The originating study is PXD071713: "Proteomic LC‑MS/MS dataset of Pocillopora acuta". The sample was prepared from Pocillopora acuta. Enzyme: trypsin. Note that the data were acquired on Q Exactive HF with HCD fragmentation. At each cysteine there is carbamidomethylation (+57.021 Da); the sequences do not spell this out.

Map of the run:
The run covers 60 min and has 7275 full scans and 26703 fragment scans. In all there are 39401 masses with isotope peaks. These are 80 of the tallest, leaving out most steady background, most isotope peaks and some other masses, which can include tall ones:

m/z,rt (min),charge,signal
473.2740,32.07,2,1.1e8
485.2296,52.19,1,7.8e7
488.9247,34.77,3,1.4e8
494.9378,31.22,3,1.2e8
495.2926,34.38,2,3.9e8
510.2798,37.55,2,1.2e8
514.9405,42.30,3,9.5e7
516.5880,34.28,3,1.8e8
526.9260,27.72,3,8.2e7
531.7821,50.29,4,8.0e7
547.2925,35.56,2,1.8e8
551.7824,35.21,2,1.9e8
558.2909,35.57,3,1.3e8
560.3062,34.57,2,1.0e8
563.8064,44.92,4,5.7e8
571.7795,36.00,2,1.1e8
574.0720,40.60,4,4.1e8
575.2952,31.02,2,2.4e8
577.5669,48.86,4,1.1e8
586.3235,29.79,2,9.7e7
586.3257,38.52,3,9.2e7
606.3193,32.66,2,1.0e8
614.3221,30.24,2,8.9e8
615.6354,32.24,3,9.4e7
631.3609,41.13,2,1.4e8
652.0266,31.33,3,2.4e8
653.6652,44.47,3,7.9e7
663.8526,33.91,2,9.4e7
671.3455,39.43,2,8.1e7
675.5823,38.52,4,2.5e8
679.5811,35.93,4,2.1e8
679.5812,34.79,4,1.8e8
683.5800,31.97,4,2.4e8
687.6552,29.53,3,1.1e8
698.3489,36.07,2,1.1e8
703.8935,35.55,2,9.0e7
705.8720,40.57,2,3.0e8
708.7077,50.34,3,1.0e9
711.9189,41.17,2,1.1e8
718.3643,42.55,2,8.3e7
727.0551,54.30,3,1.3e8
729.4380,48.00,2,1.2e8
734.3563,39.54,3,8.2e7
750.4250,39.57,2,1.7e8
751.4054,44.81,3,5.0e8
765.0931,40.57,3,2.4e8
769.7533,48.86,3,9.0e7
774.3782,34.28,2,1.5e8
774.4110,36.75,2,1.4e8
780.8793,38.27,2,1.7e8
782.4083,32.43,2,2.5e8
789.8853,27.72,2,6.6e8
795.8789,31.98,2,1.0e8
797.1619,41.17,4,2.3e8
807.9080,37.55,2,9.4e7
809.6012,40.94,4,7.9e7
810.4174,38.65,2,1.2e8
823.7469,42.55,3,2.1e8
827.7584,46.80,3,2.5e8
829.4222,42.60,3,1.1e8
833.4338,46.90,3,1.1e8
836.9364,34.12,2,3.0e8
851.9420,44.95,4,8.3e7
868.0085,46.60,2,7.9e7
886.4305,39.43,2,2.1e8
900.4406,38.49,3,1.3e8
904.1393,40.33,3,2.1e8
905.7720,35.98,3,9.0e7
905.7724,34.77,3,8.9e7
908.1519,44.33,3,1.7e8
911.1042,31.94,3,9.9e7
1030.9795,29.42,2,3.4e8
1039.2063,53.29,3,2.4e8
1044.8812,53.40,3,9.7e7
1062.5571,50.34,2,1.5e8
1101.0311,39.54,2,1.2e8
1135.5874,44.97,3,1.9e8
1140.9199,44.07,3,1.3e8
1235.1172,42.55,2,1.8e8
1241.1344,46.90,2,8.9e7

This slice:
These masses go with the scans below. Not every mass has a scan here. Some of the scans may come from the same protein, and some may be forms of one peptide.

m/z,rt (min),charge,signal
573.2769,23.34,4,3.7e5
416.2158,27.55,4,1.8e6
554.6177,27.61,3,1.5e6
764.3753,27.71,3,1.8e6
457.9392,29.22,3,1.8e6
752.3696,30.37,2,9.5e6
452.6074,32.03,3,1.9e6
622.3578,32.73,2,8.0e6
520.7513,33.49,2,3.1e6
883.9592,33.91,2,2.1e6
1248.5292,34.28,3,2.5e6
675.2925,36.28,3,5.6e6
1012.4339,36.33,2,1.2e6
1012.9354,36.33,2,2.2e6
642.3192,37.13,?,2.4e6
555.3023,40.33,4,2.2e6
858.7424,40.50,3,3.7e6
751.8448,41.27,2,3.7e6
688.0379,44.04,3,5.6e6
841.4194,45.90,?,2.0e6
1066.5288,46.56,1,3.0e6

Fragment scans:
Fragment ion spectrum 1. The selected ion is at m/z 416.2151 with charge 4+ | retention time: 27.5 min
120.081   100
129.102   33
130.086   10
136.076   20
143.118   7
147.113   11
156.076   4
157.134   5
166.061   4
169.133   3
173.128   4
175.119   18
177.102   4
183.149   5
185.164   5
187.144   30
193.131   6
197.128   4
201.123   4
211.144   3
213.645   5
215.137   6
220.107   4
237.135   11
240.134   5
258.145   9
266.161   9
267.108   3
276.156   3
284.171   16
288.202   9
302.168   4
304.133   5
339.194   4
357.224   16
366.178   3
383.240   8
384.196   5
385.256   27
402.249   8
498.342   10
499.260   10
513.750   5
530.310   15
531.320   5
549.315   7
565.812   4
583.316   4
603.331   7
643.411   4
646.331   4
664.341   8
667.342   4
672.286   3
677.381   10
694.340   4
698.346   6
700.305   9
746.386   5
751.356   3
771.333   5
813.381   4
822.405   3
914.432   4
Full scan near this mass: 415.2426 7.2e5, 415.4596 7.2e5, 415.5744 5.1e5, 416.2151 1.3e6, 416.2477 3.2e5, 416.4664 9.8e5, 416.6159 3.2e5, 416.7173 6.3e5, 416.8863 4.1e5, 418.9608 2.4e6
Best match: TLVHEYGGGAFFVHK - 0.99
Peak assignments: imm. F = 120.081, y1-H2O = 129.102, a2 = 187.144, imm. Y = 136.076, y2 = 284.171, y4 = 530.310, int(VH) = 237.135, y1 = 147.113, y1-NH3 = 130.086, y5 = 677.381, y2-H2O = 266.161, y3 = 383.240, b2 = 215.137, b9 = 914.432, y5++ = 339.194, b2-H2O = 197.128, int(VHE) = 366.178, int(HE) = 267.108

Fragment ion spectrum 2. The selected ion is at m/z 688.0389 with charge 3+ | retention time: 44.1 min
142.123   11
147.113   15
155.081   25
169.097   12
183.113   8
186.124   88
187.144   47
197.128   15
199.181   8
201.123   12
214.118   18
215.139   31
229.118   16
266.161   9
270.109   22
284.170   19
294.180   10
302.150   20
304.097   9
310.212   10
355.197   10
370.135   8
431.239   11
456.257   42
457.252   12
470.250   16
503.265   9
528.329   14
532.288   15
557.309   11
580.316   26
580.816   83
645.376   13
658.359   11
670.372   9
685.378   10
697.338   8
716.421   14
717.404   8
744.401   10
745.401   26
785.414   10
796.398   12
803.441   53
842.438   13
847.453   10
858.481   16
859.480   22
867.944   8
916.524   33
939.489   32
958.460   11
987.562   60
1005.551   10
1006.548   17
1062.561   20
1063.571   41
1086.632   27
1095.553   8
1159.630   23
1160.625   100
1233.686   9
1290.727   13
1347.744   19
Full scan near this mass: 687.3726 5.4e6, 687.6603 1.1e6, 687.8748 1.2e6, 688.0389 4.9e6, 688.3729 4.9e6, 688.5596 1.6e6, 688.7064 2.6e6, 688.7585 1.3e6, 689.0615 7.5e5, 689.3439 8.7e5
Best match: LTIDGGSAGGFVALSALTFHK - 0.99
Peak assignments: y9 = 987.562, y7 = 803.441, a2 = 187.144, y8 = 916.524, b2 = 215.139, y10 = 1086.632, y2 = 284.170, y13 = 1347.744, b2-H2O = 197.128, y4 = 532.288, y1 = 147.113, y12 = 1290.727, y5 = 645.376, y3 = 431.239, b11-H2O = 958.460, y15-H2O++ = 744.401, b3-H2O = 310.212, y2-H2O = 266.161, y18++ = 867.944

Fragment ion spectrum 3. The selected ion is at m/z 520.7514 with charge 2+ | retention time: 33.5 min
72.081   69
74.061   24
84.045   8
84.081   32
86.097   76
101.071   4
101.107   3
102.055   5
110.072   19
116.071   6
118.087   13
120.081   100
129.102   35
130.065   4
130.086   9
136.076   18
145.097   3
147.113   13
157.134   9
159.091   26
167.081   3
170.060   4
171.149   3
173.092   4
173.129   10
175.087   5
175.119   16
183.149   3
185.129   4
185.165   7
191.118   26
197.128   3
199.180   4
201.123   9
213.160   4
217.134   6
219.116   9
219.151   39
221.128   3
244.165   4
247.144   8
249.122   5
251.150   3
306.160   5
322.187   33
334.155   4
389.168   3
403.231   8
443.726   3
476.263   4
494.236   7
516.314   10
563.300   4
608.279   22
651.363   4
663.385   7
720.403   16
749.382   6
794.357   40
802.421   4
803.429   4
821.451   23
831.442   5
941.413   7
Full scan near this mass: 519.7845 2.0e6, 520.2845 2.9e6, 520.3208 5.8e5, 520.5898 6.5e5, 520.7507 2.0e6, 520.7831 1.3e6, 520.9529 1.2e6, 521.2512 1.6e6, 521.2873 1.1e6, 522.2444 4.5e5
Best match: VFWNGDFR - 0.99
Peak assignments: imm. F = 120.081, imm. V = 72.081, y6 = 794.357, a2 = 219.151, y2 = 322.187, imm. W = 159.091, y5 = 608.279, y1 = 175.119, b2 = 247.144, y4 = 494.236, int(FW-CO) = 306.160, int(FW) = 334.155, y6-NH3++ = 389.168
Likely also present: AFTGFIVER [z=2] - y3 = 403.231, y4 = 516.314, y5 = 663.385, y6 = 720.403, y7 = 821.451

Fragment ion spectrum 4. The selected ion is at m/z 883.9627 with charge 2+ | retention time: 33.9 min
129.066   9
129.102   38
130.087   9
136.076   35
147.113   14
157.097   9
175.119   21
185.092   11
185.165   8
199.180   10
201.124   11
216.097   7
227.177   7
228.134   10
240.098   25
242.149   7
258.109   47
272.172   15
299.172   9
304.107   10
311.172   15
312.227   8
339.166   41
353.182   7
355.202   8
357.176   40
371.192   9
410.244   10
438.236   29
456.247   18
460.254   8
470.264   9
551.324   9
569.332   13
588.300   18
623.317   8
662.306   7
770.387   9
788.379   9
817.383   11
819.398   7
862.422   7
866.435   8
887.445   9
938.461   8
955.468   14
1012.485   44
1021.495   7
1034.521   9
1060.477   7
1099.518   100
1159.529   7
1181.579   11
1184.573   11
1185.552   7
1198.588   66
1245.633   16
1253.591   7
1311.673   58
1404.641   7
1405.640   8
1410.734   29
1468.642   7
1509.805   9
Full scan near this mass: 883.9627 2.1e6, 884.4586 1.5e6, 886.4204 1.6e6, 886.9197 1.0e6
Best match: EQVVLVSGANFYSTPR - 0.90
Peak assignments: y10 = 1099.518, y11 = 1198.588, y12 = 1311.673, b2 = 258.109, y9 = 1012.485, b3-H2O = 339.166, b3 = 357.176, imm. Y = 136.076, b4-H2O = 438.236, y13 = 1410.734, b2-H2O = 240.098, y1 = 175.119, b4 = 456.247, y2 = 272.172, y8 = 955.468, b5 = 569.332, int(QV) = 228.134, int(GA) = 129.066, b5-H2O = 551.324, y14 = 1509.805, y6 = 770.387, y4 = 460.254, int(VVL) = 312.227, y5 = 623.317, int(SGA) = 216.097

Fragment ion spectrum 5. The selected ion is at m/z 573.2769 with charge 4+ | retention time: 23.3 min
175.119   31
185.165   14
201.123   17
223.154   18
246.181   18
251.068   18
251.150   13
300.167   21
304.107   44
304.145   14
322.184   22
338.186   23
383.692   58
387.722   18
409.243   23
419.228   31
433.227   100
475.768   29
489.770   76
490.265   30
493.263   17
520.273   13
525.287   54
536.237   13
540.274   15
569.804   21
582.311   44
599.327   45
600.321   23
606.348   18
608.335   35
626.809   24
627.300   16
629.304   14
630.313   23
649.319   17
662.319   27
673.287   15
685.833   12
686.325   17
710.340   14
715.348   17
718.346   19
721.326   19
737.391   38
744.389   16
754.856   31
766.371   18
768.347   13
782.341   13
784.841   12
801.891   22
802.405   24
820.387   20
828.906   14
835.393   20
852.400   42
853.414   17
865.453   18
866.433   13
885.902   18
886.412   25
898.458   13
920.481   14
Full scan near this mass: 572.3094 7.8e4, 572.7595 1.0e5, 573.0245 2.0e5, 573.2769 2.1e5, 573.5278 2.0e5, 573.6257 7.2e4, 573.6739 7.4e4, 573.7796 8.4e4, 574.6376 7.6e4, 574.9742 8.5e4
Best match: RQAHLCVLANNCDEAQYVK as its M+1 isotope - 0.95
Peak assignments: b7++ = 433.227, b8++ = 489.770, b6++ = 383.692, b9++ = 525.287, b10++ = 582.311, y7 = 852.400, y6 = 737.391, y5 = 608.335, y3 = 409.243, b11-H2O++ = 630.313, y7-NH3 = 835.393, int(HL-CO) = 223.154, b7 = 865.453, b5 = 606.348, y2 = 246.181, b6 = 766.371, b4 = 493.263, b12-H2O++ = 710.340, b13-NH3++ = 768.347, int(HL) = 251.150, y4-NH3 = 520.273

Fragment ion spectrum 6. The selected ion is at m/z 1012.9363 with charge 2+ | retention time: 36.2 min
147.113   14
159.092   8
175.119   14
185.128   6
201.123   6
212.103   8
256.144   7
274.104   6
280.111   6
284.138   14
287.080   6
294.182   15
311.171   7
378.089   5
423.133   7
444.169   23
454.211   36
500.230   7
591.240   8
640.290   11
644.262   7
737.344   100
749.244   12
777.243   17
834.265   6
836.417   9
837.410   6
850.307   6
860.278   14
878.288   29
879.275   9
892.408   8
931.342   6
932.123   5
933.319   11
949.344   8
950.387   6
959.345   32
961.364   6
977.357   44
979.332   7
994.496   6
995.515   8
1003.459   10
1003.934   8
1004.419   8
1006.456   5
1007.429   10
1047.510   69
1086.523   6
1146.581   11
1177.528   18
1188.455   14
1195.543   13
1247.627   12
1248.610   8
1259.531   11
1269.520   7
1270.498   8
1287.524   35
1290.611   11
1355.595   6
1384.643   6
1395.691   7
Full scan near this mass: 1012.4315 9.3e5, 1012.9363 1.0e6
Best match: GCCFDHTVPNVPWCFK as its M+1 isotope - 0.99
Peak assignments: y5 = 737.344, y8 = 1047.510, b8 = 977.357, y3 = 454.211, b11 = 1287.524, b8-H2O = 959.345, b7 = 878.288, int(PWC) = 444.169, b6 = 777.243, y2 = 294.182, int(PW) = 284.138, b7-H2O = 860.278, b10 = 1188.455, y1 = 147.113, y10 = 1247.627, a6 = 749.244, y4 = 640.290, y9 = 1146.581, a11 = 1259.531, y6 = 836.417, precursor-NH3++ = 1003.934, int(PN) = 212.103, imm. W = 159.092, b11-NH3 = 1270.498, int(PWCF) = 591.240, int(VPN) = 311.171, int(CFD) = 423.133, b11++ = 644.262, b11-H2O = 1269.520, int(PW-CO) = 256.144, int(TV) = 201.123, b3 = 378.089

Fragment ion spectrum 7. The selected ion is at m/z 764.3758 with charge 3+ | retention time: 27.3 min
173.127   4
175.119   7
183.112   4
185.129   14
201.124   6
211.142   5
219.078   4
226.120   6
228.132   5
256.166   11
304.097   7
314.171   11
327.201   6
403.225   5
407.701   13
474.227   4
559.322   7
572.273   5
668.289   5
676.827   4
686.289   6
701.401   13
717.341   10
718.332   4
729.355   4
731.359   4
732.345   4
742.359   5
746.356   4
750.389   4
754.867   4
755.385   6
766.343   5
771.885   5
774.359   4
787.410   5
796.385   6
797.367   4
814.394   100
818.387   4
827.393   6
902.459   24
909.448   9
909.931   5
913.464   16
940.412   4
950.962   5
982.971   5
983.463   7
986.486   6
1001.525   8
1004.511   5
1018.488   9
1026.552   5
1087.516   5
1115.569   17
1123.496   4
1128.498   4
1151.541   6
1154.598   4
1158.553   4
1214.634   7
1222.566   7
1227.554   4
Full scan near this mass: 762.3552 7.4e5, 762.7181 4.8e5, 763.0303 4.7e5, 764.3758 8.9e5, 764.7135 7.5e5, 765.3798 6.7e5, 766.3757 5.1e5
Best match: AALAM(ox)FQGSEDKIVPPEQSEK - 0.90
Peak assignments: y7 = 814.394, y8 = 913.464, int(AL) = 185.129, y7++ = 407.701, b3 = 256.166, y6 = 717.341, y16++ = 909.448, y18++ = 1018.488, y18-CH4SO++ = 986.486, y7-H2O = 796.385, b4 = 327.201, y17++ = 982.971, y14++ = 771.885, y9 = 1026.552, int(PPEQSE) = 668.289, b7-NH3 = 732.345, y7-NH3 = 797.367, int(AM(ox)) = 219.078, b7-H2O = 731.359

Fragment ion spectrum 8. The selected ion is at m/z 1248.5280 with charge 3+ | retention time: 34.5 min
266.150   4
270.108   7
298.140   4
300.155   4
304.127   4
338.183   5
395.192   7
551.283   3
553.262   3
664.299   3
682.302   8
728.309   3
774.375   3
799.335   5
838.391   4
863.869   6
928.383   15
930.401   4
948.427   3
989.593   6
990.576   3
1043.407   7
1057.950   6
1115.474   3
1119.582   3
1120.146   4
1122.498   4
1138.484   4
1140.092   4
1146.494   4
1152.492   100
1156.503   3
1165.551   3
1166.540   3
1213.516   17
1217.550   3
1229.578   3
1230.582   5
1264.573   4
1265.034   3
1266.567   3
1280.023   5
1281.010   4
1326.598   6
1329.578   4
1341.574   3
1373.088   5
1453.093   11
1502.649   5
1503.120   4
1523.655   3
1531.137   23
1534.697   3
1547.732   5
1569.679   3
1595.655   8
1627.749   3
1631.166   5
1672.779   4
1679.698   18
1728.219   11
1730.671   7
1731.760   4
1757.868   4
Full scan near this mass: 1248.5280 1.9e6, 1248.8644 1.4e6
Best match: GTEPPAEGVCSVEAEDRNDCGWIGIDEATCEYR as its M+1 isotope - 0.99
Peak assignments: y30+++ = 1152.492, y26++ = 1531.137, y29++ = 1679.698, y10 = 1213.516, y7 = 928.383, y24++ = 1453.093, y30++ = 1728.219, b7 = 682.302, y27++ = 1595.655, int(EPPA) = 395.192, y8 = 1043.407, b3-H2O = 270.108, y11 = 1326.598, y17++ = 1057.950, y2 = 338.183, y21++ = 1280.023, y23++ = 1373.088, y28++ = 1631.166, y6 = 799.335, y25++ = 1502.649, y22++ = 1329.578, int(PPA) = 266.150, int(VEA) = 300.155, int(PAE) = 298.140, y9-H2O = 1138.484, b9 = 838.391, y18++ = 1115.474, b6 = 553.262, y9 = 1156.503, b25-H2O++ = 1341.574, int(PPAEGV) = 551.283, b7-H2O = 664.299, y5 = 728.309, y13 = 1569.679

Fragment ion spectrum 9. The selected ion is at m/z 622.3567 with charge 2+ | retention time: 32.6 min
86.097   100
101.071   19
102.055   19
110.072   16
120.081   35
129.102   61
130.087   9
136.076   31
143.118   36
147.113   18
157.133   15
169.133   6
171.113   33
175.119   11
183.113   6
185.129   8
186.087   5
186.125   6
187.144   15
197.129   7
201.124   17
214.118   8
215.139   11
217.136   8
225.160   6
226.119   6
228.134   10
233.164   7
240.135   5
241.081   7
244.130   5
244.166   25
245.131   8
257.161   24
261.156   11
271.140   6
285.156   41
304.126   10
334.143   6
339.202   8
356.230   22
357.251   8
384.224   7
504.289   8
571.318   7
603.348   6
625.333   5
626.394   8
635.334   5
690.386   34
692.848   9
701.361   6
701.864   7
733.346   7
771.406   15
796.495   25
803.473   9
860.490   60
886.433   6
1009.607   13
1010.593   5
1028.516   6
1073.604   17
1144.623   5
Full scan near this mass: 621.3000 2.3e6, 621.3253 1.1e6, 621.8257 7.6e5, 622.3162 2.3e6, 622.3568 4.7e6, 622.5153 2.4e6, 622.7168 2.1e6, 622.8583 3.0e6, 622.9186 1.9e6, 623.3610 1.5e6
Best match: VAGGVGISVM(ox)LPK - 0.99
Peak assignments: imm. L/I = 86.097, y1-H2O = 129.102, y8 = 860.490, b4 = 285.156, a2 = 143.118, y6 = 690.386, b2 = 171.113, y2 = 244.166, y8-CH4SO = 796.495, a4 = 257.161, a5 = 356.230, y1 = 147.113, int(IS) = 201.124, y11 = 1073.604, y11-CH4SO = 1009.607, b3 = 228.134, y1-NH3 = 130.087, y7 = 803.473, y4 = 504.289, int(GGV) = 214.118, y3 = 357.251, b5 = 384.224, int(SVM(ox)) = 334.143, y5 = 603.348, int(GGVG) = 271.140, int(IS-H2O) = 183.113, int(AGG) = 186.087

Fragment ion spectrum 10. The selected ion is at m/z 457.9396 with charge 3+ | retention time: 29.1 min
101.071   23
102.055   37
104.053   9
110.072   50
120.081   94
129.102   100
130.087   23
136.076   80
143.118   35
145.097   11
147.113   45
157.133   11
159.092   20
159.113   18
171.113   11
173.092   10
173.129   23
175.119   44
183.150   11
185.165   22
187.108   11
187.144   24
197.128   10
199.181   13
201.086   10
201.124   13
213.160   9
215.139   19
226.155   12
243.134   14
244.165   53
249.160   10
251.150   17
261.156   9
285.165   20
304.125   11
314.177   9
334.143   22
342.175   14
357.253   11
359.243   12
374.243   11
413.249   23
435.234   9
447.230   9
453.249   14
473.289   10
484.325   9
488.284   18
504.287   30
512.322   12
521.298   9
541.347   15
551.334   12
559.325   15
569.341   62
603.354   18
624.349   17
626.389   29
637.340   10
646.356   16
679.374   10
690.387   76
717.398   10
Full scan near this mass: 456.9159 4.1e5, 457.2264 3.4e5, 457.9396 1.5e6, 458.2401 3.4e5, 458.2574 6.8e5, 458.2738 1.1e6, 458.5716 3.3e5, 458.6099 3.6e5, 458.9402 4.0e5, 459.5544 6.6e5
Against scan 9, the neutral mass is about 128.10 Da heavier. The peaks in common include scan 9's y1, y2, y3, y4, y5 and y6. Moved by the same mass: that scan's b4 to 413.249 (b5 here), b5 to 512.322 (b6 here).
Best match: KVAGGVGISVM(ox)LPK - 0.99
Peak assignments: y1-H2O = 129.102, y6 = 690.387, b7 = 569.341, y2 = 244.165, y1 = 147.113, y4 = 504.287, y6-CH4SO = 626.389, b5 = 413.249, y1-NH3 = 130.087, int(SVM(ox)) = 334.143, y5 = 603.354, a7 = 541.347, b6 = 512.322, b7-H2O = 551.334, y2-H2O = 226.155, y3 = 357.253, a6 = 484.325, imm. M = 104.053, int(ISVM(ox)) = 447.230

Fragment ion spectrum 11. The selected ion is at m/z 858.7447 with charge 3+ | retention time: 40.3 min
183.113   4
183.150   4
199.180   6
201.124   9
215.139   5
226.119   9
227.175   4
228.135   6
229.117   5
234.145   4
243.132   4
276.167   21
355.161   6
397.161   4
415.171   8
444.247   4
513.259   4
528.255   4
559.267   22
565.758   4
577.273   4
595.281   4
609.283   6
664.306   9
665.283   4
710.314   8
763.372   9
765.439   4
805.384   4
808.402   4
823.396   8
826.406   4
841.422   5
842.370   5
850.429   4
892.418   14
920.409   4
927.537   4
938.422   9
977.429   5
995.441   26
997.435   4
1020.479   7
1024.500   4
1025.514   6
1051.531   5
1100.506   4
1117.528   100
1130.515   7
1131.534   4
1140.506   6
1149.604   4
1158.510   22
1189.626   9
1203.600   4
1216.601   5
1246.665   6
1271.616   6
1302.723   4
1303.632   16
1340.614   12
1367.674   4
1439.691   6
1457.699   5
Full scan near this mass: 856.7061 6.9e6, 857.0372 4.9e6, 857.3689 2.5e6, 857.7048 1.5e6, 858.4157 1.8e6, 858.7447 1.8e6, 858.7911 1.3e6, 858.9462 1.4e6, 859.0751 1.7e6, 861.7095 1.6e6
Best match: ESHGALDIDGYISVPQEVSWDTR - 0.99
Peak assignments: y9 = 1117.528, b10 = 995.441, y9++ = 559.267, b11 = 1158.510, y2 = 276.167, y11 = 1303.632, y7 = 892.418, b13-H2O = 1340.614, y5 = 664.306, y6 = 763.372, b9 = 938.422, int(PQ) = 226.119, int(IS) = 201.124, b8 = 823.396, b7 = 710.314, y8 = 1020.479, a11 = 1130.515, b14-H2O = 1439.691, int(PQE) = 355.161, b11-H2O = 1140.506, b10-H2O = 977.429, y10 = 1216.601, int(LD) = 229.117, b14 = 1457.699, b9-H2O = 920.409, int(IS-H2O) = 183.113, y9-NH3 = 1100.506, b6 = 595.281, b8-H2O = 805.384, y4 = 577.273

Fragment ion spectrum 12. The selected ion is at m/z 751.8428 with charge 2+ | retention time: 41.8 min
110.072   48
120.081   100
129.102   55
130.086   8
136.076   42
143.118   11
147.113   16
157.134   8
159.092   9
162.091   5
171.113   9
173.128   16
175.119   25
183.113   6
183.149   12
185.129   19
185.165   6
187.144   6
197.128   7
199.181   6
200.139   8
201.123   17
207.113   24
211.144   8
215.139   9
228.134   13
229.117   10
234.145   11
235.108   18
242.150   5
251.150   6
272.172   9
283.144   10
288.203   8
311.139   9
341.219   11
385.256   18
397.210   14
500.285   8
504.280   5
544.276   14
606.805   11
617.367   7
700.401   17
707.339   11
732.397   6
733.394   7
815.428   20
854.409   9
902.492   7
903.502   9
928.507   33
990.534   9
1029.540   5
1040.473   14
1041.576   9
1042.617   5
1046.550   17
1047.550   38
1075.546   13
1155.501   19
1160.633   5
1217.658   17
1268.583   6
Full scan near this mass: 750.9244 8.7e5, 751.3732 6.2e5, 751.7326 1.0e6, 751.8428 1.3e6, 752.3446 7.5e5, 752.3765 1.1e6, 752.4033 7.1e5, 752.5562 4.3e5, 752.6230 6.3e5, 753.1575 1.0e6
Best match: FSIDGEFYFYSK - 0.99
Peak assignments: imm. F = 120.081, y1-H2O = 129.102, imm. Y = 136.076, a2 = 207.113, y9 = 1155.501, b2 = 235.108, y1 = 147.113, y3 = 397.210, y8 = 1040.473, y4 = 544.276, y2 = 234.145, y5 = 707.339, y6 = 854.409, y1-NH3 = 130.086, y10 = 1268.583
Likely also present: IAVGIGSGIDISELR [z=2] - y1 = 175.119, b2 = 185.129, y2 = 288.203, b4 = 341.219, y4 = 504.280, y8 = 902.492, y10 = 1046.550

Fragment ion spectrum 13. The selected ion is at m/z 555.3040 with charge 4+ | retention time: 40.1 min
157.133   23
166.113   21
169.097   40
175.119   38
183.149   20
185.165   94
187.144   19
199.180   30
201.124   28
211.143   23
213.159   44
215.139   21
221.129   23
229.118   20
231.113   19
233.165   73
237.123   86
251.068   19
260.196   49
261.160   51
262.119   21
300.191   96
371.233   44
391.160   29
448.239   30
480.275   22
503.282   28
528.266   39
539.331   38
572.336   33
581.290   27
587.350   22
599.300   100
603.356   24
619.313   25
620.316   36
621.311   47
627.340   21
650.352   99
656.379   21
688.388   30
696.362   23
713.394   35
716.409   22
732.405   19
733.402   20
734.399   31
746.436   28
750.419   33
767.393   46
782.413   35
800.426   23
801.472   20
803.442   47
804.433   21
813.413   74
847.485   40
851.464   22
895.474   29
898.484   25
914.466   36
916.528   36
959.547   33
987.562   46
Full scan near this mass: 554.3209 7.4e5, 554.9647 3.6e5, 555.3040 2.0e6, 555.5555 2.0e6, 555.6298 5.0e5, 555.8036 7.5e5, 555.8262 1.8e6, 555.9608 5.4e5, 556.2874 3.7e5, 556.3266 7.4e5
Compared with scan 2, this peptide measures about 156.09 Da heavier. Shared peaks include that scan's y7, y8 and y9.
Best match: RLTIDGGSAGGFVALSALTFHK - 0.90
Peak assignments: y7 = 803.442, y9 = 987.562, y8 = 916.528, b7 = 713.394, b8-H2O = 782.413, b8 = 800.426, b7-NH3 = 696.362, y6 = 716.409, b6 = 656.379

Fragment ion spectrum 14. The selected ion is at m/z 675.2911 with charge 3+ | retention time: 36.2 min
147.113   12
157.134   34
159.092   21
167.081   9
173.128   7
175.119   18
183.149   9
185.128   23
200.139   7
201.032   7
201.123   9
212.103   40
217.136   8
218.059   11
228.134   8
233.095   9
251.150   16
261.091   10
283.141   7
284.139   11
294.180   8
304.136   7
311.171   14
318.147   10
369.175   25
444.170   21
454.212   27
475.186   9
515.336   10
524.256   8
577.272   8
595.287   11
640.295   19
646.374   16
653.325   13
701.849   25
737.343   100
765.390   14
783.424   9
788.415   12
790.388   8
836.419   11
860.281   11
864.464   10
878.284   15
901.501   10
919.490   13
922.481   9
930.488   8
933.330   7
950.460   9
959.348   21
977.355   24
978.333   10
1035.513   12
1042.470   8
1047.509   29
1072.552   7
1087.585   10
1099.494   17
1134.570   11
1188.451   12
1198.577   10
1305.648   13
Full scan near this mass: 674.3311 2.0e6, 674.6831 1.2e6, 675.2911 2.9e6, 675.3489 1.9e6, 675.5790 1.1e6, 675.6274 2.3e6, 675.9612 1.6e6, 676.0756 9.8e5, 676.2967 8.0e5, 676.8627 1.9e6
Best match: GCCFDHTVPNVPWCFK - 0.99
Peak assignments: y5 = 737.343, y8 = 1047.509, y3 = 454.212, y5++ = 369.175, b8 = 977.355, int(PWC) = 444.170, b8-H2O = 959.348, imm. W = 159.092, y4 = 640.295, b7 = 878.284, int(VPN) = 311.171, y1 = 147.113, b10 = 1188.451, b2 = 218.059, y6 = 836.419, b7-H2O = 860.281, y7 = 950.460, y8++ = 524.256, y2 = 294.180

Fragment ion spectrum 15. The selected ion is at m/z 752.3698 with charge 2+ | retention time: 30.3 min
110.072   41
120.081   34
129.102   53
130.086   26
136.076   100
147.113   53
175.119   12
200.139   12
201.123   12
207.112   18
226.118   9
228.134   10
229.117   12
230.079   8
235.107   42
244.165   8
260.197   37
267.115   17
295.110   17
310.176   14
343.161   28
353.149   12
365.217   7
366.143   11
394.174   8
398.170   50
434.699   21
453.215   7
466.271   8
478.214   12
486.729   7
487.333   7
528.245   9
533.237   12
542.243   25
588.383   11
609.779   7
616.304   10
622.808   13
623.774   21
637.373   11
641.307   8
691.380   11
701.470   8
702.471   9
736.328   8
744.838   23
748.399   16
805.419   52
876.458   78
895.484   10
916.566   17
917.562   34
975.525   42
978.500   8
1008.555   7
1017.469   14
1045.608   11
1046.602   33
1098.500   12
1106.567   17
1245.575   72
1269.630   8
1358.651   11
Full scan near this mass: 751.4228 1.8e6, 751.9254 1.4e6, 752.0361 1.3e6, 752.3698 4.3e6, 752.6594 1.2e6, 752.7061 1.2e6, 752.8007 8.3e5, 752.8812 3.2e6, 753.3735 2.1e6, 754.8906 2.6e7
Best match: YAYMVAGGPQTFAK - 0.99
Peak assignments: imm. Y = 136.076, y9 = 876.458, y1 = 147.113, y1-H2O = 129.102, y8 = 805.419, b3 = 398.170, y10 = 975.525, b2 = 235.107, imm. F = 120.081, y1-NH3 = 130.086, a2 = 207.112, int(YM-CO) = 267.115, int(YM) = 295.110, y11 = 1106.567, y7 = 748.399, y2-NH3 = 201.123, y2-H2O = 200.139, y6 = 691.380, int(VAG) = 228.134, int(PQ) = 226.118, y4 = 466.271, y12 = 1269.630, y3 = 365.217
Likely also present: IDNLESQLTALRK [z=2] - b2 = 229.117, b3 = 343.161, y4 = 487.333, y5 = 588.383, y6 = 701.470

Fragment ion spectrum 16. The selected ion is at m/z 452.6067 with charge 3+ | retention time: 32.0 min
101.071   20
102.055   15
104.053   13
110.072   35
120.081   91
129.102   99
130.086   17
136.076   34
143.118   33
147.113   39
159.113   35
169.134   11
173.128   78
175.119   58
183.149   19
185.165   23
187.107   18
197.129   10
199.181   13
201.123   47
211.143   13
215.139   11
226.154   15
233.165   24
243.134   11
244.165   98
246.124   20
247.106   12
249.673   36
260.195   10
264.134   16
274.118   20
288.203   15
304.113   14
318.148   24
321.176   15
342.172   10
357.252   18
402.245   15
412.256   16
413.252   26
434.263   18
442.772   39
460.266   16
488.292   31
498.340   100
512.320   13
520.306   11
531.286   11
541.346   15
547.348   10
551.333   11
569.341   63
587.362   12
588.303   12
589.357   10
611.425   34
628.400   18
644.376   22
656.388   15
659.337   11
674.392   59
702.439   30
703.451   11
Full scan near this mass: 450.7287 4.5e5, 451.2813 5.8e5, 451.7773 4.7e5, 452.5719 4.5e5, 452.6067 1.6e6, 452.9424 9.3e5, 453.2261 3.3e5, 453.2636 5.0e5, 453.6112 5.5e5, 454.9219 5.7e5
Compared with scan 10, the neutral mass is about 16.00 Da lighter. The peaks in common include that scan's b5, b6, b7, y1, y2 and y3. Moved by the same mass: that scan's y4 to 488.292, y5 to 587.362, y6 to 674.392.
Best match: KVAGGVGISVMLPK - 0.99
Peak assignments: y1-H2O = 129.102, y2 = 244.165, b7 = 569.341, y6 = 674.392, y1 = 147.113, y4 = 488.292, b5 = 413.252, int(SVM) = 318.148, y3 = 357.252, y1-NH3 = 130.086, y6-H2O = 656.388, y2-H2O = 226.154, a7 = 541.346, b6 = 512.320, b2-NH3 = 211.143, imm. M = 104.053, y5 = 587.362, y11-H2O++ = 520.306, b7-H2O = 551.333

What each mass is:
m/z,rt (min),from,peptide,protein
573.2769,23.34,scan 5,RQAHLCVLANNCDEAQYVK as its M+1 isotope,40S ribosomal protein S12 (A0A3M6UJ77)
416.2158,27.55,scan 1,TLVHEYGGGAFFVHK,Peptidase S9 prolyl oligopeptidase catalytic domain-containing protein (A0A3M6TEU2)
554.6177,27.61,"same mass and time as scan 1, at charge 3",TLVHEYGGGAFFVHK,Peptidase S9 prolyl oligopeptidase catalytic domain-containing protein (A0A3M6TEU2)
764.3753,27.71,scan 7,AALAM(ox)FQGSEDKIVPPEQSEK,Peptidase S9 prolyl oligopeptidase catalytic domain-containing protein (A0A3M6TEU2)
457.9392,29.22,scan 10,KVAGGVGISVM(ox)LPK,Peptidase S9 prolyl oligopeptidase catalytic domain-containing protein (A0A3M6TEU2)
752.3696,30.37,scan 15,YAYMVAGGPQTFAK,Peptidase S9 prolyl oligopeptidase catalytic domain-containing protein (A0A3M6TEU2)
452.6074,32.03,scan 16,KVAGGVGISVMLPK,Peptidase S9 prolyl oligopeptidase catalytic domain-containing protein (A0A3M6TEU2)
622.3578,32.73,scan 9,VAGGVGISVM(ox)LPK,Peptidase S9 prolyl oligopeptidase catalytic domain-containing protein (A0A3M6TEU2)
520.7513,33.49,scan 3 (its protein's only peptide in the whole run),VFWNGDFR,CTHRC1 C-terminal domain-containing protein (A0AAU9W458) (rests on one peptide)
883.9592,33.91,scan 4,EQVVLVSGANFYSTPR,Peptidase S9 prolyl oligopeptidase catalytic domain-containing protein (A0A3M6TEU2)
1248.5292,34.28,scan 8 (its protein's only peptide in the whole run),GTEPPAEGVCSVEAEDRNDCGWIGIDEATCEYR as its M+1 isotope,P-type domain-containing protein (A0A3M6U7M1) (rests on one peptide)
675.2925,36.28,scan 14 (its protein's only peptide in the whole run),GCCFDHTVPNVPWCFK,P-type domain-containing protein (A0A3M6U7M1) (rests on one peptide)
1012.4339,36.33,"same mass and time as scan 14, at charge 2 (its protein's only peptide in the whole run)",GCCFDHTVPNVPWCFK,P-type domain-containing protein (A0A3M6U7M1) (rests on one peptide)
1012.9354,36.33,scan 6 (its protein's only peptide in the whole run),GCCFDHTVPNVPWCFK as its M+1 isotope,P-type domain-containing protein (A0A3M6U7M1) (rests on one peptide)
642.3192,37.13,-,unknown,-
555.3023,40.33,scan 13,RLTIDGGSAGGFVALSALTFHK,Peptidase S9 prolyl oligopeptidase catalytic domain-containing protein (A0A3M6TEU2)
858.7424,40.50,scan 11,ESHGALDIDGYISVPQEVSWDTR,Peptidase S9 prolyl oligopeptidase catalytic domain-containing protein (A0A3M6TEU2)
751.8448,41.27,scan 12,FSIDGEFYFYSK,Peptidase S9 prolyl oligopeptidase catalytic domain-containing protein (A0A3M6TEU2)
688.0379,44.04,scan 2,LTIDGGSAGGFVALSALTFHK,Peptidase S9 prolyl oligopeptidase catalytic domain-containing protein (A0A3M6TEU2)
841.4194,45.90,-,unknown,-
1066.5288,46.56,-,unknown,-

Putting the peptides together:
- Scans 1, 2, 4, 7, 9, 10, 11, 12, 13, 15 and 16: 10 peptides of Peptidase S9 prolyl oligopeptidase catalytic domain-containing protein (pdam_00013452, A0A3M6TEU2, Pocillopora damicornis). These scans cover residues 74-88, 166-181, 224-237, 326-339, 355-377, 482-503, 560-580 and 612-623 of its 646 residues.
- Scans 6, 8 and 14: 2 peptides of P-type domain-containing protein (pdam_00002998, A0A3M6U7M1, Pocillopora damicornis). These scans cover residues 163-211 of its 403 residues.